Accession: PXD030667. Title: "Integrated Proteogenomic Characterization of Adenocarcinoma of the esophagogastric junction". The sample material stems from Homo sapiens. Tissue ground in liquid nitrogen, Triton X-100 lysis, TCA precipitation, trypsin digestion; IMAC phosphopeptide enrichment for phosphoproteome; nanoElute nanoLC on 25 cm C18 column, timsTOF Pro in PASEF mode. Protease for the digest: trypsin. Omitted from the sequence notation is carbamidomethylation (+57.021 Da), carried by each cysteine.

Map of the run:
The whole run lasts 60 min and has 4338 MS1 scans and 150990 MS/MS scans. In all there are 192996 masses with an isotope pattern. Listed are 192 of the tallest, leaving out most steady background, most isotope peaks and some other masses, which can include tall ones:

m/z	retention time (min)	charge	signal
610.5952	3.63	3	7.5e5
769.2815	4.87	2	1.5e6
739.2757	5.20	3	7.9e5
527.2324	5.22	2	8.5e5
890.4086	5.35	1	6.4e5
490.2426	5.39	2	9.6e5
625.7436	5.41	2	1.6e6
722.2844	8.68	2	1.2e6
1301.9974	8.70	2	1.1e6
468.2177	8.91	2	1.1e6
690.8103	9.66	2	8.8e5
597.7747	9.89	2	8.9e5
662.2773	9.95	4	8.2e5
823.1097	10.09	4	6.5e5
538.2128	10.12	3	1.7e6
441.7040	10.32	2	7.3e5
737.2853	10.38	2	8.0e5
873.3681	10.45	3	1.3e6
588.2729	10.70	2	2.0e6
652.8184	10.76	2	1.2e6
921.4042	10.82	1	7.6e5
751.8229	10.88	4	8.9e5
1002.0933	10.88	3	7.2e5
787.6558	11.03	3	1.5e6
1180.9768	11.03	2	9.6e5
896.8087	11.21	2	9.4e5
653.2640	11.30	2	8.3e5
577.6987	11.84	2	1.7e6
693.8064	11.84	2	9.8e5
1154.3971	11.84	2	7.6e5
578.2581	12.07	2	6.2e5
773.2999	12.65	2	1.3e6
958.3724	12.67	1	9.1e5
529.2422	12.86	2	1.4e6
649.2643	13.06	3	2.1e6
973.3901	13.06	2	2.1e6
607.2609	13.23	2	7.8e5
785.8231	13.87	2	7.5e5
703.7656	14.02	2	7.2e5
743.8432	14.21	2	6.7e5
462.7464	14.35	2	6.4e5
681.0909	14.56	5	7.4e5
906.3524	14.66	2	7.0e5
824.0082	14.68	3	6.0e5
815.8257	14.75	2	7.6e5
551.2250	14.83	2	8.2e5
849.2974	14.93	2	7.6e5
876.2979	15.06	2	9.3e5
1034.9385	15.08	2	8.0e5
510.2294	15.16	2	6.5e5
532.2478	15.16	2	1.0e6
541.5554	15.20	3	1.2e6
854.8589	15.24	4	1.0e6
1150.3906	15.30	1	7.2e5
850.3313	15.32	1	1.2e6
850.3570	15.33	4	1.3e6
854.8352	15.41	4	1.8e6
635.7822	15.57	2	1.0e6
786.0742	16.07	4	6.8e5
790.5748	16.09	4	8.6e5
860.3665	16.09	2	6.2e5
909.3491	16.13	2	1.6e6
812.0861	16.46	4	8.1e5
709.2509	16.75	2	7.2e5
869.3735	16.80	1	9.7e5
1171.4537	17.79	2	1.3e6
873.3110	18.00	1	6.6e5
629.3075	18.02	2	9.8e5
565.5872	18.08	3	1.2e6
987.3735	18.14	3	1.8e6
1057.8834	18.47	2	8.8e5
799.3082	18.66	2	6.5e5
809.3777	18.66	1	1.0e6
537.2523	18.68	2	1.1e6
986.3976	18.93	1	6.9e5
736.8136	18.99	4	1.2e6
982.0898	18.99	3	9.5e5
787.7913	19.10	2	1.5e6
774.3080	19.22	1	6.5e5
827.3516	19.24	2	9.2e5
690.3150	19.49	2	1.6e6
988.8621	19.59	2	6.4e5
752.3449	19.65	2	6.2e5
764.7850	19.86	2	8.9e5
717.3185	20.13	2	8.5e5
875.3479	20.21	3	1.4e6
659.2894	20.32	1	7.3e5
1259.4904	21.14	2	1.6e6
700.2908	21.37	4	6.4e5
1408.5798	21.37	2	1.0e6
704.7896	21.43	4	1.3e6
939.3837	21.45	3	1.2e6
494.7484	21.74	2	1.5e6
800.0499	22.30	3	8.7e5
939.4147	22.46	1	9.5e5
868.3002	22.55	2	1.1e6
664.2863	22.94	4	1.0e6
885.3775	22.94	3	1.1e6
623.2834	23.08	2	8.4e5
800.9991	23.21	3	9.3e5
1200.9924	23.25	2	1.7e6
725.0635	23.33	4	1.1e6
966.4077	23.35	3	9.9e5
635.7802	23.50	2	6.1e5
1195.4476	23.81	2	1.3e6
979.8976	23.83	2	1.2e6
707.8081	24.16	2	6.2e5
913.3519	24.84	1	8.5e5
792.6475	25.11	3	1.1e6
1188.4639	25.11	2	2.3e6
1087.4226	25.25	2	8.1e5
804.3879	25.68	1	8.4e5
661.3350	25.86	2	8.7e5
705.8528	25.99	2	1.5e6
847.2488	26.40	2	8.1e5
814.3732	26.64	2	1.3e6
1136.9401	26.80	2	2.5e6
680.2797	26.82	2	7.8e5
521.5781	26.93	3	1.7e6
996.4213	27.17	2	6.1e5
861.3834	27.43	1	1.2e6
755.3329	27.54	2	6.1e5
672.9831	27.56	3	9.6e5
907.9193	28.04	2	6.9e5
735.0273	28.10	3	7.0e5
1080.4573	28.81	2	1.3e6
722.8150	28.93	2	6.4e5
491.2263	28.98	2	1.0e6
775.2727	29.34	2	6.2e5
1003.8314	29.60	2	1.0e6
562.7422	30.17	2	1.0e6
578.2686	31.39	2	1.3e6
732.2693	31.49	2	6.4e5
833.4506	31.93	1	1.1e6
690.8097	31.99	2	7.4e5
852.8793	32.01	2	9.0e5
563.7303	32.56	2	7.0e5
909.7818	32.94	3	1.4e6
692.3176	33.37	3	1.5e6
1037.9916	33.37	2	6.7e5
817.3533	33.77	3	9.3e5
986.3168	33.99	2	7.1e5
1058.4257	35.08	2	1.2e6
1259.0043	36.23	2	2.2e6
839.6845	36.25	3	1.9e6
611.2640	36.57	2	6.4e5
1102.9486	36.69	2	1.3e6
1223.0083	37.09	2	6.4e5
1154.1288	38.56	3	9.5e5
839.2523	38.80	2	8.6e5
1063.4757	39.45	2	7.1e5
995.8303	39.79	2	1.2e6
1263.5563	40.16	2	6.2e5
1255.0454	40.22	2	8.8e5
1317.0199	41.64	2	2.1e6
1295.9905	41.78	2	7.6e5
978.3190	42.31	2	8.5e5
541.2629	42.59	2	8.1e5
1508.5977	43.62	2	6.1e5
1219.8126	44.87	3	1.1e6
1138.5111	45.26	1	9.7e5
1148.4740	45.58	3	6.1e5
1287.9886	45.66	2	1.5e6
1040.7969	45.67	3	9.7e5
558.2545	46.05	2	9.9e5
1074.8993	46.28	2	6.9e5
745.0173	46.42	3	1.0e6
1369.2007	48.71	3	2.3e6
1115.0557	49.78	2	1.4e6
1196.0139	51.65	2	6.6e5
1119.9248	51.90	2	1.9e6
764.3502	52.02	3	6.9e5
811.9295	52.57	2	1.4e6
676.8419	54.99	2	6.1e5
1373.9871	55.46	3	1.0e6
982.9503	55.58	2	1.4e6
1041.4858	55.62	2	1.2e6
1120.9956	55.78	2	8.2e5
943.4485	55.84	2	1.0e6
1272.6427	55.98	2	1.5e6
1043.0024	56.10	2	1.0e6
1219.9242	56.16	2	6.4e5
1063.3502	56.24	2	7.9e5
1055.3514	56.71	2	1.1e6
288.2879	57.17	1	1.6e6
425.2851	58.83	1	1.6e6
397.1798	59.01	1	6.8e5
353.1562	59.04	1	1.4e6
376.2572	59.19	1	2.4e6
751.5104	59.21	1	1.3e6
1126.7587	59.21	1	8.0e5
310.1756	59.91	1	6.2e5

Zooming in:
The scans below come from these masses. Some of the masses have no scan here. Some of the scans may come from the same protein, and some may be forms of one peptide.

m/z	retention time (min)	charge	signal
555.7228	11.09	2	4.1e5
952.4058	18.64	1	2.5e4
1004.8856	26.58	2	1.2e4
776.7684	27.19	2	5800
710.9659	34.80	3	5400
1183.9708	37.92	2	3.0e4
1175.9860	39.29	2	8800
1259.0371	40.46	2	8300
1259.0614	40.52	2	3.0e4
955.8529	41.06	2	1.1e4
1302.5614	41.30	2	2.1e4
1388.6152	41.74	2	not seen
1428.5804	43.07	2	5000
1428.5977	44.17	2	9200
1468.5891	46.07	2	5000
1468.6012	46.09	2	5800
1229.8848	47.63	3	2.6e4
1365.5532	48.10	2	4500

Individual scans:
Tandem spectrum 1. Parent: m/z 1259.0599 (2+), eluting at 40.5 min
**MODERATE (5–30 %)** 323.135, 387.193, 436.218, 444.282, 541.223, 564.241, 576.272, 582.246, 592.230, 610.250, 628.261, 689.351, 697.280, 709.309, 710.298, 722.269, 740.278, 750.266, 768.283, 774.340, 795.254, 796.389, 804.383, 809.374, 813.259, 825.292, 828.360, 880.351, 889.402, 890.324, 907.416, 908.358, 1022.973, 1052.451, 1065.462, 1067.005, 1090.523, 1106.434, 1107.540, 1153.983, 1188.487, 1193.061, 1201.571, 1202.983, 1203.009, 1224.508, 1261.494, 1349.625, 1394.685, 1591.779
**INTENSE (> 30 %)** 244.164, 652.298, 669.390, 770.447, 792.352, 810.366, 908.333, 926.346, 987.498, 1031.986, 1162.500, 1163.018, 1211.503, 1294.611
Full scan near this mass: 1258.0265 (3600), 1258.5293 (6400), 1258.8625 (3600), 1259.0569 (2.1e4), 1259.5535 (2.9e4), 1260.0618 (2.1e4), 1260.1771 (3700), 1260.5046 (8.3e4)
Peptide: ISSS[Phospho]PSEGTPTVGSYGCTPQSLPK [0.60]; else ISS[Phospho]SPSEGTPTVGSYGCTPQSLPK [0.15]; else IS[Phospho]SSPSEGTPTVGSYGCTPQSLPK [0.10]
The peaks do not settle the modification site.
Fragment assignments for the leading candidate: y6 at 669.390, y12 at 1294.611, y9 at 987.498, b9-H2O at 908.333, y2 at 244.164, y7 at 770.447, y20 2+ at 1031.986, b9 at 926.346, y15 at 1591.779, b9-H3PO4 at 828.360, b11-H2O at 1106.434, b7-H2O at 750.266, b7 at 768.283, y20-H2O 2+ at 1022.973, y15 2+ at 796.389, b8 at 825.292, y4 at 444.282

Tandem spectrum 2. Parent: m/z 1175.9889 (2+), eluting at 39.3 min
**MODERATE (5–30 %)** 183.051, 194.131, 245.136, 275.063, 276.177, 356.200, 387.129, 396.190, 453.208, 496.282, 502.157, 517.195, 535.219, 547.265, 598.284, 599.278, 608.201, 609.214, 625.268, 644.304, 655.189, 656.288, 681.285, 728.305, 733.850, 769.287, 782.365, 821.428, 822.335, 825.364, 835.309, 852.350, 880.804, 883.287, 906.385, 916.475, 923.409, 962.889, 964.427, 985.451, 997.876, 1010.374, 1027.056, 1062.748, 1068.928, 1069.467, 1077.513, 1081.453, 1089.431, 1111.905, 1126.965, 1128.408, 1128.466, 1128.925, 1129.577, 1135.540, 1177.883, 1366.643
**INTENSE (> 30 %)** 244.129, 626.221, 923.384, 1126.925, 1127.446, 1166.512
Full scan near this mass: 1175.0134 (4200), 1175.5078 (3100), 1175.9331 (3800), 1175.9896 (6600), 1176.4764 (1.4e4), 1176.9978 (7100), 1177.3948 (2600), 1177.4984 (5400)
Peptide: TASISSS[Phospho]PSEGTPTVGSYGCTPQ [0.20]; else TASISSSPSEGT[Phospho]PTVGSYGCTPQ [0.20]; else TASISSSPS[Phospho]EGTPTVGSYGCTPQ [0.15]
The peaks do not settle the modification site.
Fragment assignments for the leading candidate: y2 at 244.129, y11 at 1166.512, b6 at 547.265, y10 at 1069.467

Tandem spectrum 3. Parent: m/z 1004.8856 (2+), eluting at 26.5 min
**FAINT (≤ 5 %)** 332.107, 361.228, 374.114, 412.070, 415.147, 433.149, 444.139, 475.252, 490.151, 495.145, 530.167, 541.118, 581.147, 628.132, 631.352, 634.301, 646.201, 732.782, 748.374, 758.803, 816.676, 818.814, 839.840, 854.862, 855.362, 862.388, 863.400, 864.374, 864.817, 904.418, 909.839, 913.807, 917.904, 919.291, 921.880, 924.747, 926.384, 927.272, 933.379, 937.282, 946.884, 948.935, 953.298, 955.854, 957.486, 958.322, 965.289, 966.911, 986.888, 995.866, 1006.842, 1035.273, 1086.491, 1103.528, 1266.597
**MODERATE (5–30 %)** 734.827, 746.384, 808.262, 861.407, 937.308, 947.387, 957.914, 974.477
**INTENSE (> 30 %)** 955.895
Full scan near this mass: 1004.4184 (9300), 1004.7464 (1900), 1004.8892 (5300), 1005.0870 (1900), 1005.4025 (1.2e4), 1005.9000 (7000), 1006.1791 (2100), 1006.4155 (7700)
Peptide: S[Phospho]DEESDYEIDDRDVNK [0.80]; else SDEES[Phospho]DYEIDDRDVNK [0.20]
The peaks do not settle the modification site.
Fragment assignments for the leading candidate: parent-H3PO4 2+ at 955.895, y6 at 746.384, y7 at 861.407, b8-H3PO4 at 937.308, y8 at 974.477, y12 2+ at 734.827, b7-H3PO4 at 808.262, b4 at 541.118, parent-H2O 2+ at 995.866, y14-NH3 2+ at 855.362, y9 at 1103.528, b3 at 412.070, y5 at 631.352, y4 at 475.252, y9-NH3 at 1086.491, b8 at 1035.273, y14-H2O 2+ at 854.862, b5-H3PO4 at 530.167, y10 at 1266.597, int. ESD at 332.107

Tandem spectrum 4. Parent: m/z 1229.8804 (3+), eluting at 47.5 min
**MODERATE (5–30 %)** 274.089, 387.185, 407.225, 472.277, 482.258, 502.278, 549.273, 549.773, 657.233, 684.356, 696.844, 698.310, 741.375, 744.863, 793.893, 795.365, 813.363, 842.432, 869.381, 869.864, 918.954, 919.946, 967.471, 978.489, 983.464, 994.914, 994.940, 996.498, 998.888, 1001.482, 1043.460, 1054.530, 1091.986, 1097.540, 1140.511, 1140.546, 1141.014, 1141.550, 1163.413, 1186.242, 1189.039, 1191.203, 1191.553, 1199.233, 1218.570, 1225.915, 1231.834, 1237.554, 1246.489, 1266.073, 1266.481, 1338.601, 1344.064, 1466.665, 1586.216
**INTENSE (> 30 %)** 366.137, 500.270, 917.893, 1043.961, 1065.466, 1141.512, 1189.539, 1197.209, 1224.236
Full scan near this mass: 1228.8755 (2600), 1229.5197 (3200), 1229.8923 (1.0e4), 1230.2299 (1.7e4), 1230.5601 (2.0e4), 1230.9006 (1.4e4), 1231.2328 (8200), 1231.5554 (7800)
Peptide: ES[Phospho]PRPLQLPGAEGPAIS[Phospho]DGEEGGGEPGAGGGAAGAAGAGR [0.50]; else PDHCIYGSNCQEAEEGGIFILHGNRGVYHDDK [0.05]
More than one sequence is compatible with the scan.
Fragment assignments for the leading candidate: parent-H3PO4 3+ at 1197.209, y9-NH3 at 684.356, b9 2+ at 549.773, y15 2+ at 549.273, b12-NH3 at 1338.601, y15 at 1097.540, b8 at 1001.482, y6 at 502.278, b13-NH3 2+ at 698.310, y10-NH3 at 741.375, y32 2+ at 1344.064, b8-H2O at 983.464

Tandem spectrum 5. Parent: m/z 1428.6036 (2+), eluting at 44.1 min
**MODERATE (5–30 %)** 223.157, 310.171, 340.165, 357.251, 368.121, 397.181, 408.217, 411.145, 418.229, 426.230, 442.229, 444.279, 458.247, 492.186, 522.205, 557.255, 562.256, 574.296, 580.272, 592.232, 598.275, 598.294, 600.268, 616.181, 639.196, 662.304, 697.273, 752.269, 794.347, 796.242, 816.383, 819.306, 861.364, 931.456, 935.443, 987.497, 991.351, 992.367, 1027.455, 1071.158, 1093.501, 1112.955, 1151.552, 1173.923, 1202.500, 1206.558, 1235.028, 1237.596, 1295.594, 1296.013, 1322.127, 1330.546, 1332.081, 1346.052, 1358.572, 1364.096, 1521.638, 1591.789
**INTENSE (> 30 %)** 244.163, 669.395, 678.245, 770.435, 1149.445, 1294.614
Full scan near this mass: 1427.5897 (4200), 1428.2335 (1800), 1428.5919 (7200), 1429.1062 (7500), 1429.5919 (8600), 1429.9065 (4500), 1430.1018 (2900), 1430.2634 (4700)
Peptide: T[Phospho]ASISSS[Phospho]PSEGTPTVGSYGCTPQSLPK [0.15]; else T[Phospho]ASISSSPSEGT[Phospho]PTVGSYGCTPQSLPK [0.10]; else TAS[Phospho]ISSSPSEGT[Phospho]PTVGSYGCTPQSLPK [0.10]; else TASIS[Phospho]SSPSEGT[Phospho]PTVGSYGCTPQSLPK [0.10]
The peaks do not settle the modification site.
Fragment assignments for the leading candidate: y6 at 669.395, y12 at 1294.614, y7 at 770.435, y2 at 244.163, y3 at 357.251, y15 at 1591.789, b5-H2O at 522.205, b16-H3PO4 at 1521.638, y9 at 987.497, y23 2+ at 1202.500, y4 at 444.279, b5-H3PO4 at 442.229, y11 at 1237.596

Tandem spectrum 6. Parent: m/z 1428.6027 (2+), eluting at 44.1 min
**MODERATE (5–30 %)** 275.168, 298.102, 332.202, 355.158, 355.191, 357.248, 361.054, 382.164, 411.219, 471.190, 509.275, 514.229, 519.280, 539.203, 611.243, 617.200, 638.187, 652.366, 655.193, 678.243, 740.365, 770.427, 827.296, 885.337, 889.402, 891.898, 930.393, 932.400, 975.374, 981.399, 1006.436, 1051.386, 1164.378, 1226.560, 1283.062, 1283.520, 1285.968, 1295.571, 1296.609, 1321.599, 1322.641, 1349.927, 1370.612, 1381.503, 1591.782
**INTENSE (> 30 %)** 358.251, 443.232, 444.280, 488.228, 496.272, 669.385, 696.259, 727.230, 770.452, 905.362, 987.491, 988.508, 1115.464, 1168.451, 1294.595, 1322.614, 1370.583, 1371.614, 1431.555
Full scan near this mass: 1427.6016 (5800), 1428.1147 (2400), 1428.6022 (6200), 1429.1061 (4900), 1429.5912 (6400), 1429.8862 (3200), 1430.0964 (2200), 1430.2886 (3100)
Peptide: T[Phospho]ASISSS[Phospho]PSEGTPTVGSYGCTPQSLPK [0.20]; else TASIS[Phospho]SS[Phospho]PSEGTPTVGSYGCTPQSLPK [0.15]; else TAS[Phospho]ISSS[Phospho]PSEGTPTVGSYGCTPQSLPK [0.10]; else T[Phospho]ASISS[Phospho]SPSEGTPTVGSYGCTPQSLPK [0.10]
The peaks do not settle the modification site.
Fragment assignments for the leading candidate: y6 at 669.385, y9 at 987.491, y12 at 1294.595, y4 at 444.280, y7 at 770.452, b7-H3PO4 at 696.259, b4-H3PO4 at 355.191, y15 at 1591.782, y6-NH3 at 652.366, b11 at 1164.378, y3 at 357.248

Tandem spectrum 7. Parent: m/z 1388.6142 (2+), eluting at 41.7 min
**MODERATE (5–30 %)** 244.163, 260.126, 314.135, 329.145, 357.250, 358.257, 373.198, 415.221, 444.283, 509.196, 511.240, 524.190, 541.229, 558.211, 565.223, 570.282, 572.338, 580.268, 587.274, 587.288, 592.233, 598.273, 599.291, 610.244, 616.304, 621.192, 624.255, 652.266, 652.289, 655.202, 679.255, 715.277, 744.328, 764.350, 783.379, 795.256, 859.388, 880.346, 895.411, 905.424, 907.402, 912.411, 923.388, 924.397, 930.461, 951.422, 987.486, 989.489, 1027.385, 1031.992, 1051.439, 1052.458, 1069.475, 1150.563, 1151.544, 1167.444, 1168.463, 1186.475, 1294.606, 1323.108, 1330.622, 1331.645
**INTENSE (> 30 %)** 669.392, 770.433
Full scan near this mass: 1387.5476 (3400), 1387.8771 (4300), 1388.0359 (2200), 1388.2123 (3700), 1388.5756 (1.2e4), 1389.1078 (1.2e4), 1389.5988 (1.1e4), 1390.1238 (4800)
Peptide: TASISSS[Phospho]PSEGTPTVGSYGCTPQSLPK [0.45]; else TASIS[Phospho]SSPSEGTPTVGSYGCTPQSLPK [0.25]; else TASISS[Phospho]SPSEGTPTVGSYGCTPQSLPK [0.15]
The peaks do not settle the modification site.
Fragment assignments for the leading candidate: y6 at 669.392, y7 at 770.433, y9 at 987.486, y12 at 1294.606, y20 2+ at 1031.992, y4 at 444.283, y8 at 930.461, b9-H2O at 880.346, b12-H2O at 1167.444, b7-H3PO4 at 616.304, y10 at 1150.563, int. PSE at 314.135, b3 at 260.126, y5 at 572.338, y2 at 244.163, b10 at 1027.385, y3 at 357.250

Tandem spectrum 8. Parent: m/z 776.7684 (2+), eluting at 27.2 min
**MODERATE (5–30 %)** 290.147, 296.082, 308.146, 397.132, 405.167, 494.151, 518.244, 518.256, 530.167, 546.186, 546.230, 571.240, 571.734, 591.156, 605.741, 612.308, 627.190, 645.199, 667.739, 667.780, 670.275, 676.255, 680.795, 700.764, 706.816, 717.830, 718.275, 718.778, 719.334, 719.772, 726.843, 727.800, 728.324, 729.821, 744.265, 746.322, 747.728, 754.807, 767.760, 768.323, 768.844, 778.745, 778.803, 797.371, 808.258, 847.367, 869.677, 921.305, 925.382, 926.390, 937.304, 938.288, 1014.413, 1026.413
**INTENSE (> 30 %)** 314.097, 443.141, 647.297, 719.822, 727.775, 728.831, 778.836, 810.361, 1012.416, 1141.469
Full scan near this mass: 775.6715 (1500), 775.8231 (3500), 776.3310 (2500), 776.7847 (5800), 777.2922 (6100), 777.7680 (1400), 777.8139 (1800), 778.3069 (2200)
Peptide: S[Phospho]DEESDYEIDDR [0.99]
Fragment assignments: parent-H3PO4 2+ at 727.775, y8 at 1012.416, y6 at 810.361, y5 at 647.297, b4-H3PO4 at 443.141, y9 at 1141.469, b3-H3PO4 at 314.097, y3 at 405.167, y7 isotope at 926.390, b6-H3PO4 at 645.199, y7 at 925.382, b7-H3PO4 at 808.258, b5-H3PO4 at 530.167, y4 at 518.256, parent-H2O 2+ at 767.760, y9 2+ at 571.240, y2 at 290.147, b8-H3PO4 at 937.304

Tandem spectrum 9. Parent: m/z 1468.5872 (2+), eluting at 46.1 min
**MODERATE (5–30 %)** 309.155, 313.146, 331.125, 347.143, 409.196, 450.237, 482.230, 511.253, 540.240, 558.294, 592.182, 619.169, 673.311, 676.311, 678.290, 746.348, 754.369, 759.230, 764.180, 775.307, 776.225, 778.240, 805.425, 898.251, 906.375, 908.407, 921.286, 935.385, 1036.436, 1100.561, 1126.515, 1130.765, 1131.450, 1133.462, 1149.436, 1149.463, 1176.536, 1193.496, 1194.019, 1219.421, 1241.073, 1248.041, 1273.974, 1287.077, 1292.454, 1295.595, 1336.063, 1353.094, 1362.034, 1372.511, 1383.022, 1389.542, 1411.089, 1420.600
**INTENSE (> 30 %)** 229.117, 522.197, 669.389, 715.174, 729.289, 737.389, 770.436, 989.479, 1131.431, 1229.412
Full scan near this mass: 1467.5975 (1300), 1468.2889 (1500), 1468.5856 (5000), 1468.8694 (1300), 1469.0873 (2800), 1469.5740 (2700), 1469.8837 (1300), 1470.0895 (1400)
Peptide: T[Phospho]ASIS[Phospho]SSPSEGTPTVGS[Phospho]YGCTPQSLPK [0.30]; else T[Phospho]ASIS[Phospho]SS[Phospho]PSEGTPTVGSYGCTPQSLPK [0.05]
The peaks do not settle the modification site.
Fragment assignments for the leading candidate: y6 at 669.389, y7 at 770.436, b5-H3PO4 at 522.197, b7-H2O at 776.225, y23-H3PO4 2+ at 1193.496

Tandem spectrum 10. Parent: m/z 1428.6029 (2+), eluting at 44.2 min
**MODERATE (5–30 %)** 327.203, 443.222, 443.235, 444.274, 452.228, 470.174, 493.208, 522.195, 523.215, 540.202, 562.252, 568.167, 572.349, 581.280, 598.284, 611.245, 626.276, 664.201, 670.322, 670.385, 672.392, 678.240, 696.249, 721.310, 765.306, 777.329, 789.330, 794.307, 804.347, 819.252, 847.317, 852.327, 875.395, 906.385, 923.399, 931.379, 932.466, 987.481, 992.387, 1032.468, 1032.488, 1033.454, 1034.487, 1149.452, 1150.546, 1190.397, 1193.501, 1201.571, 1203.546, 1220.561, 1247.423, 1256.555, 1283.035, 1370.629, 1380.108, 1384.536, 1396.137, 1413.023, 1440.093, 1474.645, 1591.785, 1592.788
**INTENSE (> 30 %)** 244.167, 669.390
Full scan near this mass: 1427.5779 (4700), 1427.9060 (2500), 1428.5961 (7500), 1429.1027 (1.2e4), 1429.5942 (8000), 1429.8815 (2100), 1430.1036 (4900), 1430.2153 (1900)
Peptide: T[Phospho]ASISSS[Phospho]PSEGTPTVGSYGCTPQSLPK [0.20]; else TAS[Phospho]ISSS[Phospho]PSEGTPTVGSYGCTPQSLPK [0.15]; else TASIS[Phospho]SS[Phospho]PSEGTPTVGSYGCTPQSLPK [0.15]
The peaks do not settle the modification site.
Fragment assignments for the leading candidate: y6 at 669.390, y2 at 244.167, y9 at 987.481, y4 at 444.274, b7-H3PO4 at 696.249, b5 at 540.202, y15 isotope at 1592.788, y10 at 1150.546, y23-H2O 2+ at 1193.501, y11-NH3 at 1220.561, b5-H2O at 522.195, y15 at 1591.785, b12-H2O at 1247.423, y5 at 572.349

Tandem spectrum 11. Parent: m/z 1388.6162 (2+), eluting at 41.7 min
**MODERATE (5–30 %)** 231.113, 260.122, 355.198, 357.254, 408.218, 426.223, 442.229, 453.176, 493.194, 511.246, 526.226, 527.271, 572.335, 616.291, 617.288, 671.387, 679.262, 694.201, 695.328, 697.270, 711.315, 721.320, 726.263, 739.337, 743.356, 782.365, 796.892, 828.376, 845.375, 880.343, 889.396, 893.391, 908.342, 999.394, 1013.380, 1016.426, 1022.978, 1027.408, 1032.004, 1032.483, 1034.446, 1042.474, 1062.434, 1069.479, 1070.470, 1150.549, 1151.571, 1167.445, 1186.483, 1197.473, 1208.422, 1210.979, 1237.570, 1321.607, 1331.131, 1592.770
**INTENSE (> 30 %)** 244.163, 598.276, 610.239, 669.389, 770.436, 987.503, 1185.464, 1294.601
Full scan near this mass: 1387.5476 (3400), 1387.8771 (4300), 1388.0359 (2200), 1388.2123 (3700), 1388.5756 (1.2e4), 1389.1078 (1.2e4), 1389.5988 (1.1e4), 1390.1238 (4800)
Peptide: TASISSS[Phospho]PSEGTPTVGSYGCTPQSLPK [0.30]; else TASISSSPS[Phospho]EGTPTVGSYGCTPQSLPK [0.30]; else TASISSSPSEGT[Phospho]PTVGSYGCTPQSLPK [0.25]; else TASIS[Phospho]SSPSEGTPTVGSYGCTPQSLPK [0.10]
The peaks do not settle the modification site.
Fragment assignments for the leading candidate: y6 at 669.389, y12 at 1294.601, y7 at 770.436, y2 at 244.163, y9 at 987.503, b12 at 1185.464, b5-H2O at 442.229, y20 2+ at 1032.004, b7-H3PO4 at 616.291, y5 at 572.335, b12-H2O at 1167.445, b9-H2O at 880.343, b4-H2O at 355.198, y20-H2O 2+ at 1022.978, y3 at 357.254, y11 at 1237.570, y14-NH3 2+ at 739.337, a10 at 999.394, y10 at 1150.549, b3 at 260.122, b10 at 1027.408

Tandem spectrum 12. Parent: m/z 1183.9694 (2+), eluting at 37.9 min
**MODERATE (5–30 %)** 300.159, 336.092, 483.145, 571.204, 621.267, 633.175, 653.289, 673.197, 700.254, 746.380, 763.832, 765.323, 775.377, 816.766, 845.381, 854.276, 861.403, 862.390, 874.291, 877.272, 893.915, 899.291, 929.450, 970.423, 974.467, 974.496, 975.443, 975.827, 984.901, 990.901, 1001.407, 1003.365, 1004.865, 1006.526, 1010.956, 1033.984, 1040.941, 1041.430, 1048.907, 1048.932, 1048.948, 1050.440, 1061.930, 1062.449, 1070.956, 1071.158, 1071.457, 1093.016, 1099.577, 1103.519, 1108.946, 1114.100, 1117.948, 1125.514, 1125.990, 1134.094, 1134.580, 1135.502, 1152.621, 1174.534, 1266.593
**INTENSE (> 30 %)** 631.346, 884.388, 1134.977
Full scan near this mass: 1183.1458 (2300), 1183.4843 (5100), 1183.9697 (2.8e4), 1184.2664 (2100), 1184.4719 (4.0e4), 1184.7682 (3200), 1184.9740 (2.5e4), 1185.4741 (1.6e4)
Peptide: TAWSDEES[Phospho]DYEIDDRDVNK [0.45]; else TAWS[Phospho]DEESDYEIDDRDVNK [0.30]; else T[Phospho]AWSDEESDYEIDDRDVNK [0.15]
The peaks do not settle the modification site.
Fragment assignments for the leading candidate: parent-H3PO4 2+ at 1134.977, y5 at 631.346, y8 at 974.496, y10 at 1266.593, y6 at 746.380, y7 at 861.403, y9 at 1103.519, b9-H3PO4 at 1003.365, y17-H3PO4 2+ at 1048.932, b18-H3PO4 2+ at 1061.930

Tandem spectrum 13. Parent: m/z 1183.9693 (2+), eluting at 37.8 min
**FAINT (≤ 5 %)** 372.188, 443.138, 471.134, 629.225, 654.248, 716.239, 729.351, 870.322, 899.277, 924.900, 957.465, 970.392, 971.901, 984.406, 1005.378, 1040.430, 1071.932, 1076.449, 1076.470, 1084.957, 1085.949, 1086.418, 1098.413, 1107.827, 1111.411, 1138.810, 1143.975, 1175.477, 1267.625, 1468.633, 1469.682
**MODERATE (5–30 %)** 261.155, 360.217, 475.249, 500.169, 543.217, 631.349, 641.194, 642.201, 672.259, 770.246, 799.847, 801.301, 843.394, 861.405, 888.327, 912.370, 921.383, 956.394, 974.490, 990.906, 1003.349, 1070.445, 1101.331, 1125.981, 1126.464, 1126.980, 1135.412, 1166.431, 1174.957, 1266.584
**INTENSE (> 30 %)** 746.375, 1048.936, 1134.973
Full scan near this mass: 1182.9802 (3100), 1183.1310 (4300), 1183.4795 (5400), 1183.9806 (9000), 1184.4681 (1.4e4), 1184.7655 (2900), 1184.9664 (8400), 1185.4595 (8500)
Peptide: TAWS[Phospho]DEESDYEIDDRDVNK [0.95]; else T[Phospho]AWSDEESDYEIDDRDVNK [0.05]
The peaks do not settle the modification site.
Fragment assignments for the leading candidate: parent-H3PO4 2+ at 1134.973, y17-H3PO4 2+ at 1048.936, y6 at 746.375, y7 at 861.405, y8 at 974.490, b6-H3PO4 at 672.259, y5 at 631.349, b8-H3PO4 at 888.327, b5-H3PO4 at 543.217, y10 at 1266.584, y3 at 360.217, b6 at 770.246, b7-H3PO4 at 801.301, b9 at 1101.331, b10-H3PO4 at 1166.431, y7-H2O at 843.394, y2 at 261.155, parent-H2O 2+ at 1174.957, b5 at 641.194, y15-H2O 2+ at 912.370, y15 2+ at 921.383, y4 at 475.249, b9-H3PO4 at 1003.349, b7 at 899.277, y6-NH3 at 729.351, y8-NH3 at 957.465, y12 at 1468.633

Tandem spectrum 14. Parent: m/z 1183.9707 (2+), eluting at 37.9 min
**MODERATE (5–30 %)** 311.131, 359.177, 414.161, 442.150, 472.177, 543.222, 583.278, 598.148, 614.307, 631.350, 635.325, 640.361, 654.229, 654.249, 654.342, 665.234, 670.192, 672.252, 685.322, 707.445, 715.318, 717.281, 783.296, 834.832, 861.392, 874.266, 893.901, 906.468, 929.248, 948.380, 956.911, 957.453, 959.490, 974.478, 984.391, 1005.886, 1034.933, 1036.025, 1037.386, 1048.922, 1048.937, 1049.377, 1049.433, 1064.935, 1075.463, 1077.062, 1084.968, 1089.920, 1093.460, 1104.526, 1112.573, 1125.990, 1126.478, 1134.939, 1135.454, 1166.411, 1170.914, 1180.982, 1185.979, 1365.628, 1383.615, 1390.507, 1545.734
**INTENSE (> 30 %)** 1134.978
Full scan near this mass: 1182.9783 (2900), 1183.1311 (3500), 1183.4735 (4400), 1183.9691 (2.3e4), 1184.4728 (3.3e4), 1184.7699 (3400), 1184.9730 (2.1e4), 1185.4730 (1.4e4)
Peptide: TAWSDEES[Phospho]DYEIDDRDVNK [0.45]; else TAWS[Phospho]DEESDYEIDDRDVNK [0.30]; else T[Phospho]AWSDEESDYEIDDRDVNK [0.10]
The peaks do not settle the modification site.
Fragment assignments for the leading candidate: parent-H3PO4 2+ at 1134.978, y5 at 631.350, y17-H3PO4 2+ isotope at 1049.433, y8 at 974.478, y8-NH3 at 957.453, b3 at 359.177, y17-H3PO4 2+ at 1048.937, b6-H2O at 672.252, b10-H3PO4 at 1166.411, y7 at 861.392, b5-H2O at 543.222

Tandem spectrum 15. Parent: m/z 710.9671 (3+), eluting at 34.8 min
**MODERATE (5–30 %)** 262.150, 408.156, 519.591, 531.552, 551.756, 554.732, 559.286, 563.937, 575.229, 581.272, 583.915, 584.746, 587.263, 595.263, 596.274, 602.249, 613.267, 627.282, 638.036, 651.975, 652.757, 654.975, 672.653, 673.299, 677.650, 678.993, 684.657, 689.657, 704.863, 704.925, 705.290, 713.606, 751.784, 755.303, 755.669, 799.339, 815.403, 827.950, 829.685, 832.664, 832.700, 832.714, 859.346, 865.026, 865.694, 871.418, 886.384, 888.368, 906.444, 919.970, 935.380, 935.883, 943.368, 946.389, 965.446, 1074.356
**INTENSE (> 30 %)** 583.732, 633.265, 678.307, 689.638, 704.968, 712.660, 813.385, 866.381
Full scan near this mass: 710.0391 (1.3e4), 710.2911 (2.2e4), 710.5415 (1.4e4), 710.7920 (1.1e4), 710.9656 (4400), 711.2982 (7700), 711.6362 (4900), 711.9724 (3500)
Peptide: HS[Phospho]SNPPLESHVGWVM[Oxidation]DSR [0.60]; else HSS[Phospho]NPPLESHVGWVM[Oxidation]DSR [0.30]
The peaks do not settle the modification site.
Fragment assignments for the leading candidate: b10 2+ at 583.732, parent-H3PO4 3+ at 678.307, y7 at 866.381, y14 2+ at 813.385, parent-CH4SO 3+ at 689.638, b11 2+ at 633.265, parent-H2O 3+ at 704.968, b16 2+ isotope at 935.883, b4-H3PO4 at 408.156, y2 at 262.150, y8 at 965.446, b16 2+ at 935.380, b16-H3PO4 2+ at 886.384, parent-NH3 3+ at 705.290, y9 2+ at 551.756

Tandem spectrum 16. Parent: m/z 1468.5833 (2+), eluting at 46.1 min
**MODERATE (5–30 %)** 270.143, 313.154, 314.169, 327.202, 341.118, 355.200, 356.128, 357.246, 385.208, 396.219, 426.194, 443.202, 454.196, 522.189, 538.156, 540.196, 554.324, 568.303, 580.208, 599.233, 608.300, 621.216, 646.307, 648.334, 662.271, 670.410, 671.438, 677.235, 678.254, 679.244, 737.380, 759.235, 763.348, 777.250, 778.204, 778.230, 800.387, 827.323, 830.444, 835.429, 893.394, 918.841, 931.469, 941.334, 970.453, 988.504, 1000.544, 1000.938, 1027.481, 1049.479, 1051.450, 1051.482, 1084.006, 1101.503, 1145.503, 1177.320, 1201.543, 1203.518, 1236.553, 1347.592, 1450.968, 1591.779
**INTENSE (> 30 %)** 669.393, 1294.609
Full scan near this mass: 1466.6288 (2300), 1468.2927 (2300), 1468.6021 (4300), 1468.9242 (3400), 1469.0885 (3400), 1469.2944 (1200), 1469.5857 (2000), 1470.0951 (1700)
Peptide: T[Phospho]ASISSS[Phospho]PSEGT[Phospho]PTVGSYGCTPQSLPK [0.15]; else T[Phospho]ASIS[Phospho]SS[Phospho]PSEGTPTVGSYGCTPQSLPK [0.10]; else T[Phospho]ASISSS[Phospho]PS[Phospho]EGTPTVGSYGCTPQSLPK [0.05]; else T[Phospho]ASISS[Phospho]S[Phospho]PSEGTPTVGSYGCTPQSLPK [0.05]
The peaks do not settle the modification site.
Fragment assignments for the leading candidate: y6 at 669.393, y12 at 1294.609, y15 at 1591.779, y3 at 357.246, y5-H2O at 554.324, b4-H3PO4 at 355.200

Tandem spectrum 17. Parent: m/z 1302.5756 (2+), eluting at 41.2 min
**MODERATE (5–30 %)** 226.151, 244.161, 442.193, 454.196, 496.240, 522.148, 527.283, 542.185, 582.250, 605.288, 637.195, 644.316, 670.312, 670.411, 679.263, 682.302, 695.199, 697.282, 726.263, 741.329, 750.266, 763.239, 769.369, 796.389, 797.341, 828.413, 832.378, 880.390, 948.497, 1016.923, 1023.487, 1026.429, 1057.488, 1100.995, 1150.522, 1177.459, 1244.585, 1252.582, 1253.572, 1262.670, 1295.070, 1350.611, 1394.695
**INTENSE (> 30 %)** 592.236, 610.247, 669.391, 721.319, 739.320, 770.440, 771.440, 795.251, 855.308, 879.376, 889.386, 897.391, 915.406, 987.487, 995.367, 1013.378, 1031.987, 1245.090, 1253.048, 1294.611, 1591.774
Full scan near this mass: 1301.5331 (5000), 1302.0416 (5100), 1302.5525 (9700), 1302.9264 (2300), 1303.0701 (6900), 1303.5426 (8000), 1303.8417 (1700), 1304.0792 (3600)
Peptide: S[Phospho]ISSSPSEGTPTVGSYGCTPQSLPK [0.40]; else SISSS[Phospho]PSEGTPTVGSYGCTPQSLPK [0.25]; else SIS[Phospho]SSPSEGTPTVGSYGCTPQSLPK [0.10]; else SISS[Phospho]SPSEGTPTVGSYGCTPQSLPK [0.10]
The peaks do not settle the modification site.
Fragment assignments for the leading candidate: y6 at 669.391, b10 at 1013.378, y20 2+ at 1031.987, y12 at 1294.611, y15 at 1591.774, y9 at 987.487, y7 at 770.440, b10-H3PO4 at 915.406, b10-H2O at 995.367, b8 at 855.308, y15 2+ at 796.389, b7 at 726.263, y20-NH3 2+ at 1023.487, b5 at 542.185, int. PTVGSY at 605.288

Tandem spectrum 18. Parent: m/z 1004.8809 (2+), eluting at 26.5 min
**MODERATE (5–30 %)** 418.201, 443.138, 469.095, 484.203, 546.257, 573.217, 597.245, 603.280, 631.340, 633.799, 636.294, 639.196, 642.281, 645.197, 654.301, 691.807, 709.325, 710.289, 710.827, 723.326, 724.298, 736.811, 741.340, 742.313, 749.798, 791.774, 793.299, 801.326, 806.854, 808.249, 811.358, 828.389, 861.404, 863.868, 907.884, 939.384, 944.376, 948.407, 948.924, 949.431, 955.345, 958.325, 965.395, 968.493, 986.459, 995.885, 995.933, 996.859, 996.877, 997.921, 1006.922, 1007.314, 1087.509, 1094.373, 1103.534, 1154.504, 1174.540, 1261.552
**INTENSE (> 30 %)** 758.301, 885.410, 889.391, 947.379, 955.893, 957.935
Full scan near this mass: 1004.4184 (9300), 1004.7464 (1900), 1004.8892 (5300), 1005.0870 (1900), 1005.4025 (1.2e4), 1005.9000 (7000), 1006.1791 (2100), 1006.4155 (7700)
Peptide: S[Phospho]DEESDYEIDDRDVNK [0.85]; else SDEES[Phospho]DYEIDDRDVNK [0.05]
The peaks do not settle the modification site.
Fragment assignments for the leading candidate: parent-H3PO4 2+ at 955.893, y7 at 861.404, b4-H3PO4 at 443.138, y14 2+ at 863.868, y10 2+ at 633.799, b6-H3PO4 at 645.197, y9 at 1103.534, parent-H2O 2+ at 995.885

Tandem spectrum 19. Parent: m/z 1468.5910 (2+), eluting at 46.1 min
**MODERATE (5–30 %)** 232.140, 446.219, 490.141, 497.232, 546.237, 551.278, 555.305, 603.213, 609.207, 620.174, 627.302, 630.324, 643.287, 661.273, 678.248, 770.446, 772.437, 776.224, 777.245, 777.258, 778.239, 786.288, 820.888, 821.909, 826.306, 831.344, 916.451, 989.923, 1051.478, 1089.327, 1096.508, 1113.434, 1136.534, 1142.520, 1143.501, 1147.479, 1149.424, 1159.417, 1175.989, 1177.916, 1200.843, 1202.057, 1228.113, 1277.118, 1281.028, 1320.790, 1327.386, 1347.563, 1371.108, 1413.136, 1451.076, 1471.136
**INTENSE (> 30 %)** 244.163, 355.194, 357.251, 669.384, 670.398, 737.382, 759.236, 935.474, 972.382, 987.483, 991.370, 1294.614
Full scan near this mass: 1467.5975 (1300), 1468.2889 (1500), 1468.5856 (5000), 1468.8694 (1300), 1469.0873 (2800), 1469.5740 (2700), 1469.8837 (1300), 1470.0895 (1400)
Peptide: T[Phospho]ASIS[Phospho]SS[Phospho]PSEGTPTVGSYGCTPQSLPK [0.30]; else T[Phospho]ASISS[Phospho]S[Phospho]PSEGTPTVGSYGCTPQSLPK [0.10]; else T[Phospho]ASIS[Phospho]SSPSEGT[Phospho]PTVGSYGCTPQSLPK [0.10]; else T[Phospho]ASIS[Phospho]S[Phospho]SPSEGTPTVGSYGCTPQSLPK [0.10]
The peaks do not settle the modification site.
Fragment assignments for the leading candidate: y6 at 669.384, y12 at 1294.614, y2 at 244.163, y9 at 987.483, y3 at 357.251, b4-H3PO4 at 355.194, y5-NH3 at 555.305, y7 at 770.446, b12-H2O at 1327.386, b5 at 620.174, b7-H3PO4 at 776.224

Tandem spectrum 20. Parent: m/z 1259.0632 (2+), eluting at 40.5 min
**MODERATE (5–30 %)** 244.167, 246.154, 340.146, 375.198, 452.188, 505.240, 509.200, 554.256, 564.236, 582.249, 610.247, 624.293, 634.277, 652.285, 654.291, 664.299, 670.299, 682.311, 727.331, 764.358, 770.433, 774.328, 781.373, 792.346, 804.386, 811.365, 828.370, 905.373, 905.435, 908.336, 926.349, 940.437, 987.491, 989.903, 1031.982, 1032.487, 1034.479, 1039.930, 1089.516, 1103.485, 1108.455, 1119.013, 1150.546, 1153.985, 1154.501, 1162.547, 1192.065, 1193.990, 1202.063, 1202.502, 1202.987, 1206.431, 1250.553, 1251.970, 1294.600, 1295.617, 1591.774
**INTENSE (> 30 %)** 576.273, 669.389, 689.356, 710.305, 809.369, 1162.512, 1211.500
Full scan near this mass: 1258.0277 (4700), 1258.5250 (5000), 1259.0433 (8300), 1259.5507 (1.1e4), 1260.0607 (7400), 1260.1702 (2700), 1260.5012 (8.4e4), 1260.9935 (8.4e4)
Peptide: ISSS[Phospho]PSEGTPTVGSYGCTPQSLPK [0.55]; else IS[Phospho]SSPSEGTPTVGSYGCTPQSLPK [0.15]; else ISS[Phospho]SPSEGTPTVGSYGCTPQSLPK [0.15]
The peaks do not settle the modification site.
Fragment assignments for the leading candidate: y6 at 669.389, y23 2+ at 1202.502, y9 at 987.491, y20 2+ isotope at 1032.487, y12 at 1294.600, b7-H3PO4 at 670.299, y20 2+ at 1031.982, y15 at 1591.774, b9-H2O at 908.336, b9-H3PO4 at 828.370, y10 at 1150.546, y23-NH3 2+ at 1193.990, y7 at 770.433, y2 at 244.167, b9 at 926.349, parent-NH3 2+ at 1250.553, b8-H3PO4 at 727.331

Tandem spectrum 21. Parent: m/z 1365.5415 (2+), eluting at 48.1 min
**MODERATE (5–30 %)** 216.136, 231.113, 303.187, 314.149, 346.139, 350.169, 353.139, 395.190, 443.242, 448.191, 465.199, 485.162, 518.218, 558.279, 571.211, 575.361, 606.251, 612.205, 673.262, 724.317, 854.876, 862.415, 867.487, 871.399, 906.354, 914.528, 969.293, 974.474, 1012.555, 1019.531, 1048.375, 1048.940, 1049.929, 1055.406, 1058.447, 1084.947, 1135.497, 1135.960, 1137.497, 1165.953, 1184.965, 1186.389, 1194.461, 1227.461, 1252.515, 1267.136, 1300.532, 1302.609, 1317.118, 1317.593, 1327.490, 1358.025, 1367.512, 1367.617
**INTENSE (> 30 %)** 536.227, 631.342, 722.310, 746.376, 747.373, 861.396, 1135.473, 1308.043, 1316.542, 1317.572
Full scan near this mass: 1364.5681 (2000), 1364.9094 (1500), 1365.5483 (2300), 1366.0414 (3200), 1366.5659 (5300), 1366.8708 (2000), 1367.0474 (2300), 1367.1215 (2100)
Peptide: NTFTAWSDEES[Phospho]DYEIDDRDVNK at M+1 [0.45]; else N[Deamidated]T[Phospho]FTAWSDEESDYEIDDRDVNK [0.10]; else NTFTAWS[Phospho]DEESDYEIDDRDVNK at M+1 [0.05]
Fragment assignments for the leading candidate: y5 at 631.342, y21 2+ at 1308.043, y6 isotope at 747.373, y6 at 746.376, y7 at 861.396, y8 at 974.474, b5-NH3 at 518.218, b3-NH3 at 346.139, b8-NH3 at 906.354, y17-H3PO4 2+ at 1048.940, int. TFT at 350.169, y14-H3PO4 2+ at 854.876

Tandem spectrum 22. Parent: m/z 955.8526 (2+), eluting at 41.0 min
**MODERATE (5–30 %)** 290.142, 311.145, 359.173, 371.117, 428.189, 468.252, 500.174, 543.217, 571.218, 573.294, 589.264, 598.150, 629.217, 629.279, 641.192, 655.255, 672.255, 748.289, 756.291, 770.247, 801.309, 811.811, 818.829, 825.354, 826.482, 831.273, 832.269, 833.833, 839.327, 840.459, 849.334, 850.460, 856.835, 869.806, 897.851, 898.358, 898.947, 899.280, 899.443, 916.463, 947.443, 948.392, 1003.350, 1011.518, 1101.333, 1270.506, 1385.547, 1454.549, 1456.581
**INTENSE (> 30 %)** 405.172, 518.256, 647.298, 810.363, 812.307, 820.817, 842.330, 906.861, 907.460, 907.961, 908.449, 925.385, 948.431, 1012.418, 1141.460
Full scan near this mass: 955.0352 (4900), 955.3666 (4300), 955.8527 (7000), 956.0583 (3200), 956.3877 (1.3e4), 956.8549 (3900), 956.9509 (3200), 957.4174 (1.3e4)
Compared with scan 8, this peptide measures about 358.17 Da heavier. Shared peaks include scan 8's y2, y3, y4, y5, y6, y7, y8 and y9.
Peptide: TAWS[Phospho]DEESDYEIDDR [0.99]
Fragment assignments: y8 at 1012.418, parent-H3PO4 2+ at 906.861, y3 at 405.172, y13-H3PO4 2+ at 820.817, y4 at 518.256, y5 at 647.298, y6 at 810.363, y7 at 925.385, y9 at 1141.460, b6-H3PO4 at 672.255, y13 2+ at 869.806, b5-H3PO4 at 543.217, b7-H3PO4 at 801.309, b4-H3PO4 at 428.189, y10 at 1270.506, b7 at 899.280, y2 at 290.142, y11 at 1385.547, b5 at 641.192, b9 at 1101.333, b3 at 359.173, y12-H3PO4 at 1454.549, int. WS[Phospho]DE at 598.150, b6 at 770.247, y5-H2O at 629.279, b9-H3PO4 at 1003.350

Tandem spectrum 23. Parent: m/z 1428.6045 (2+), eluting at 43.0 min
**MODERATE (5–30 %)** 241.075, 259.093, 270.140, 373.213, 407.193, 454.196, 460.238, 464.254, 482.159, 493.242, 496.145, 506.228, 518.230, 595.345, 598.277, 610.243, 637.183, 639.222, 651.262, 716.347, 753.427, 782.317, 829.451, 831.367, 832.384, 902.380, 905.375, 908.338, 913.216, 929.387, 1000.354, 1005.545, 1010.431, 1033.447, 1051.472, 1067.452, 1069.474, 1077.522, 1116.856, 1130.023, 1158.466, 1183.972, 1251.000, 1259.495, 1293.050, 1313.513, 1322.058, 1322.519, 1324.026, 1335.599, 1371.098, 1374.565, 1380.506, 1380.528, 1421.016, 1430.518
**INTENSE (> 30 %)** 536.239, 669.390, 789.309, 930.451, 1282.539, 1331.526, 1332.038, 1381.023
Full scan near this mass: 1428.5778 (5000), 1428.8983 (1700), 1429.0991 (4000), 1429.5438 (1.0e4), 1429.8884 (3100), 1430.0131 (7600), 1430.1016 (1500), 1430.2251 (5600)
Peptide: TASISSS[Phospho]PSEGTPTVGSYGCT[Phospho]PQSLPK [0.30]; else TASISSSPSEGT[Phospho]PTVGSYGCT[Phospho]PQSLPK [0.25]; else TASISS[Phospho]SPSEGTPTVGSYGCT[Phospho]PQSLPK [0.10]; else TASISSSPS[Phospho]EGTPTVGSYGCT[Phospho]PQSLPK [0.10]
The peaks do not settle the modification site.
Fragment assignments for the leading candidate: y6 at 669.390, y7-H2O at 832.384, y9 at 1067.452, b5 at 460.238, y8 at 1010.431, y12 at 1374.565

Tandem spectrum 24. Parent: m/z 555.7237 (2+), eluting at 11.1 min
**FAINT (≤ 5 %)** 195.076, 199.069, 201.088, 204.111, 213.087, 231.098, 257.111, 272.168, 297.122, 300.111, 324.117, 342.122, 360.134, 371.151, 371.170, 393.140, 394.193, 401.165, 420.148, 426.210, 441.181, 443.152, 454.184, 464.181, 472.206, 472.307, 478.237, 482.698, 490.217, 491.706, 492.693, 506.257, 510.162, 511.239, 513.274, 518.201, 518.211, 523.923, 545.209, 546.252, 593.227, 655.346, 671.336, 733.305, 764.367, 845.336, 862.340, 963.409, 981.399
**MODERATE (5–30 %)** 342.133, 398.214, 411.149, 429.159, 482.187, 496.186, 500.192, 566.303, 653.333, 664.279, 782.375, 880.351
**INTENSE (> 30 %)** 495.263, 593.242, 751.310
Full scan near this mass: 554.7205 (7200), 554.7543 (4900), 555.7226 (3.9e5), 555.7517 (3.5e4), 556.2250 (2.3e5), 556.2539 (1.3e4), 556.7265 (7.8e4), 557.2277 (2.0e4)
Peptide: ETESAPGS[Phospho]PR [0.99]
Fragment assignments: y5 at 593.242, y7 at 751.310, y5-H3PO4 at 495.263, y8 at 880.351, y6 at 664.279, y7-H3PO4 at 653.333, y6-H3PO4 at 566.303, b4-H2O at 429.159, b5-H2O at 500.192, y8-H3PO4 at 782.375, y4 at 496.186, y4-H3PO4 at 398.214, b3-H2O at 342.133, b2-H2O at 213.087, y8-H2O at 862.340, y5 2+ at 297.122, b5 at 518.211, y7-H2O at 733.305, y2 at 272.168, b3 at 360.134, y9-NH3 2+ at 482.698, y9-H2O at 963.409, y9 at 981.399, b2 at 231.098

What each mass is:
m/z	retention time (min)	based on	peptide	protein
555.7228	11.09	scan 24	ETESAPGS[Phospho]PR	LARP1
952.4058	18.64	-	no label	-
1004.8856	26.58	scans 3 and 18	S[Phospho]DEESDYEIDDRDVNK (site uncertain)	LARP1
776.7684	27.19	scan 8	S[Phospho]DEESDYEIDDR	LARP1
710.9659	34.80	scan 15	HS[Phospho]SNPPLESHVGWVM[Oxidation]DSR (site uncertain)	LARP1
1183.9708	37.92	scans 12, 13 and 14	TAWS[Phospho]DEESDYEIDDRDVNK (site uncertain)	LARP1
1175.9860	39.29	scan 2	TASISSS[Phospho]PSEGTPTVGSYGCTPQ (only a guess)	LARP1, if the peptide is right
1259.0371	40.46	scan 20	ISSS[Phospho]PSEGTPTVGSYGCTPQSLPK (site uncertain)	LARP1
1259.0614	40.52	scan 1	ISSS[Phospho]PSEGTPTVGSYGCTPQSLPK (site uncertain)	LARP1
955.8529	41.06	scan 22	TAWS[Phospho]DEESDYEIDDR	LARP1
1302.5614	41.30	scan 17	S[Phospho]ISSSPSEGTPTVGSYGCTPQSLPK (site uncertain)	LARP1
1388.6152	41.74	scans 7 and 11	TASISSS[Phospho]PSEGTPTVGSYGCTPQSLPK (site uncertain)	LARP1
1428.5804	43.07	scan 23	TASISSS[Phospho]PSEGTPTVGSYGCT[Phospho]PQSLPK (only a guess)	LARP1, if the peptide is right
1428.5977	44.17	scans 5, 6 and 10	T[Phospho]ASISSS[Phospho]PSEGTPTVGSYGCTPQSLPK (only a guess)	LARP1, if the peptide is right
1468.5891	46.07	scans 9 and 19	T[Phospho]ASIS[Phospho]SSPSEGTPTVGS[Phospho]YGCTPQSLPK (only a guess)	LARP1, if the peptide is right
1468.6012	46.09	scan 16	T[Phospho]ASISSS[Phospho]PSEGT[Phospho]PTVGSYGCTPQSLPK (only a guess)	LARP1, if the peptide is right
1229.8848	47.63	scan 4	ES[Phospho]PRPLQLPGAEGPAIS[Phospho]DGEEGGGEPGAGGGAAGAAGAGR (uncertain)	LARP1, if the peptide is right
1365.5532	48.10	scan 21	NTFTAWSDEES[Phospho]DYEIDDRDVNK at M+1 (only a guess)	LARP1, if the peptide is right

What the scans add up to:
- Scans 1, 3, 7, 8, 11, 12, 13, 14, 15, 17, 18, 20, 22 and 24: 9 peptides of La-related protein 1 (LARP1, Q6PKG0). These scans cover residues 514-523, 624-642, 822-839 and 845-871 of its 1096 residues. Scans 2, 4, 5, 6, 9, 10, 16, 19, 21 and 23 may belong here too.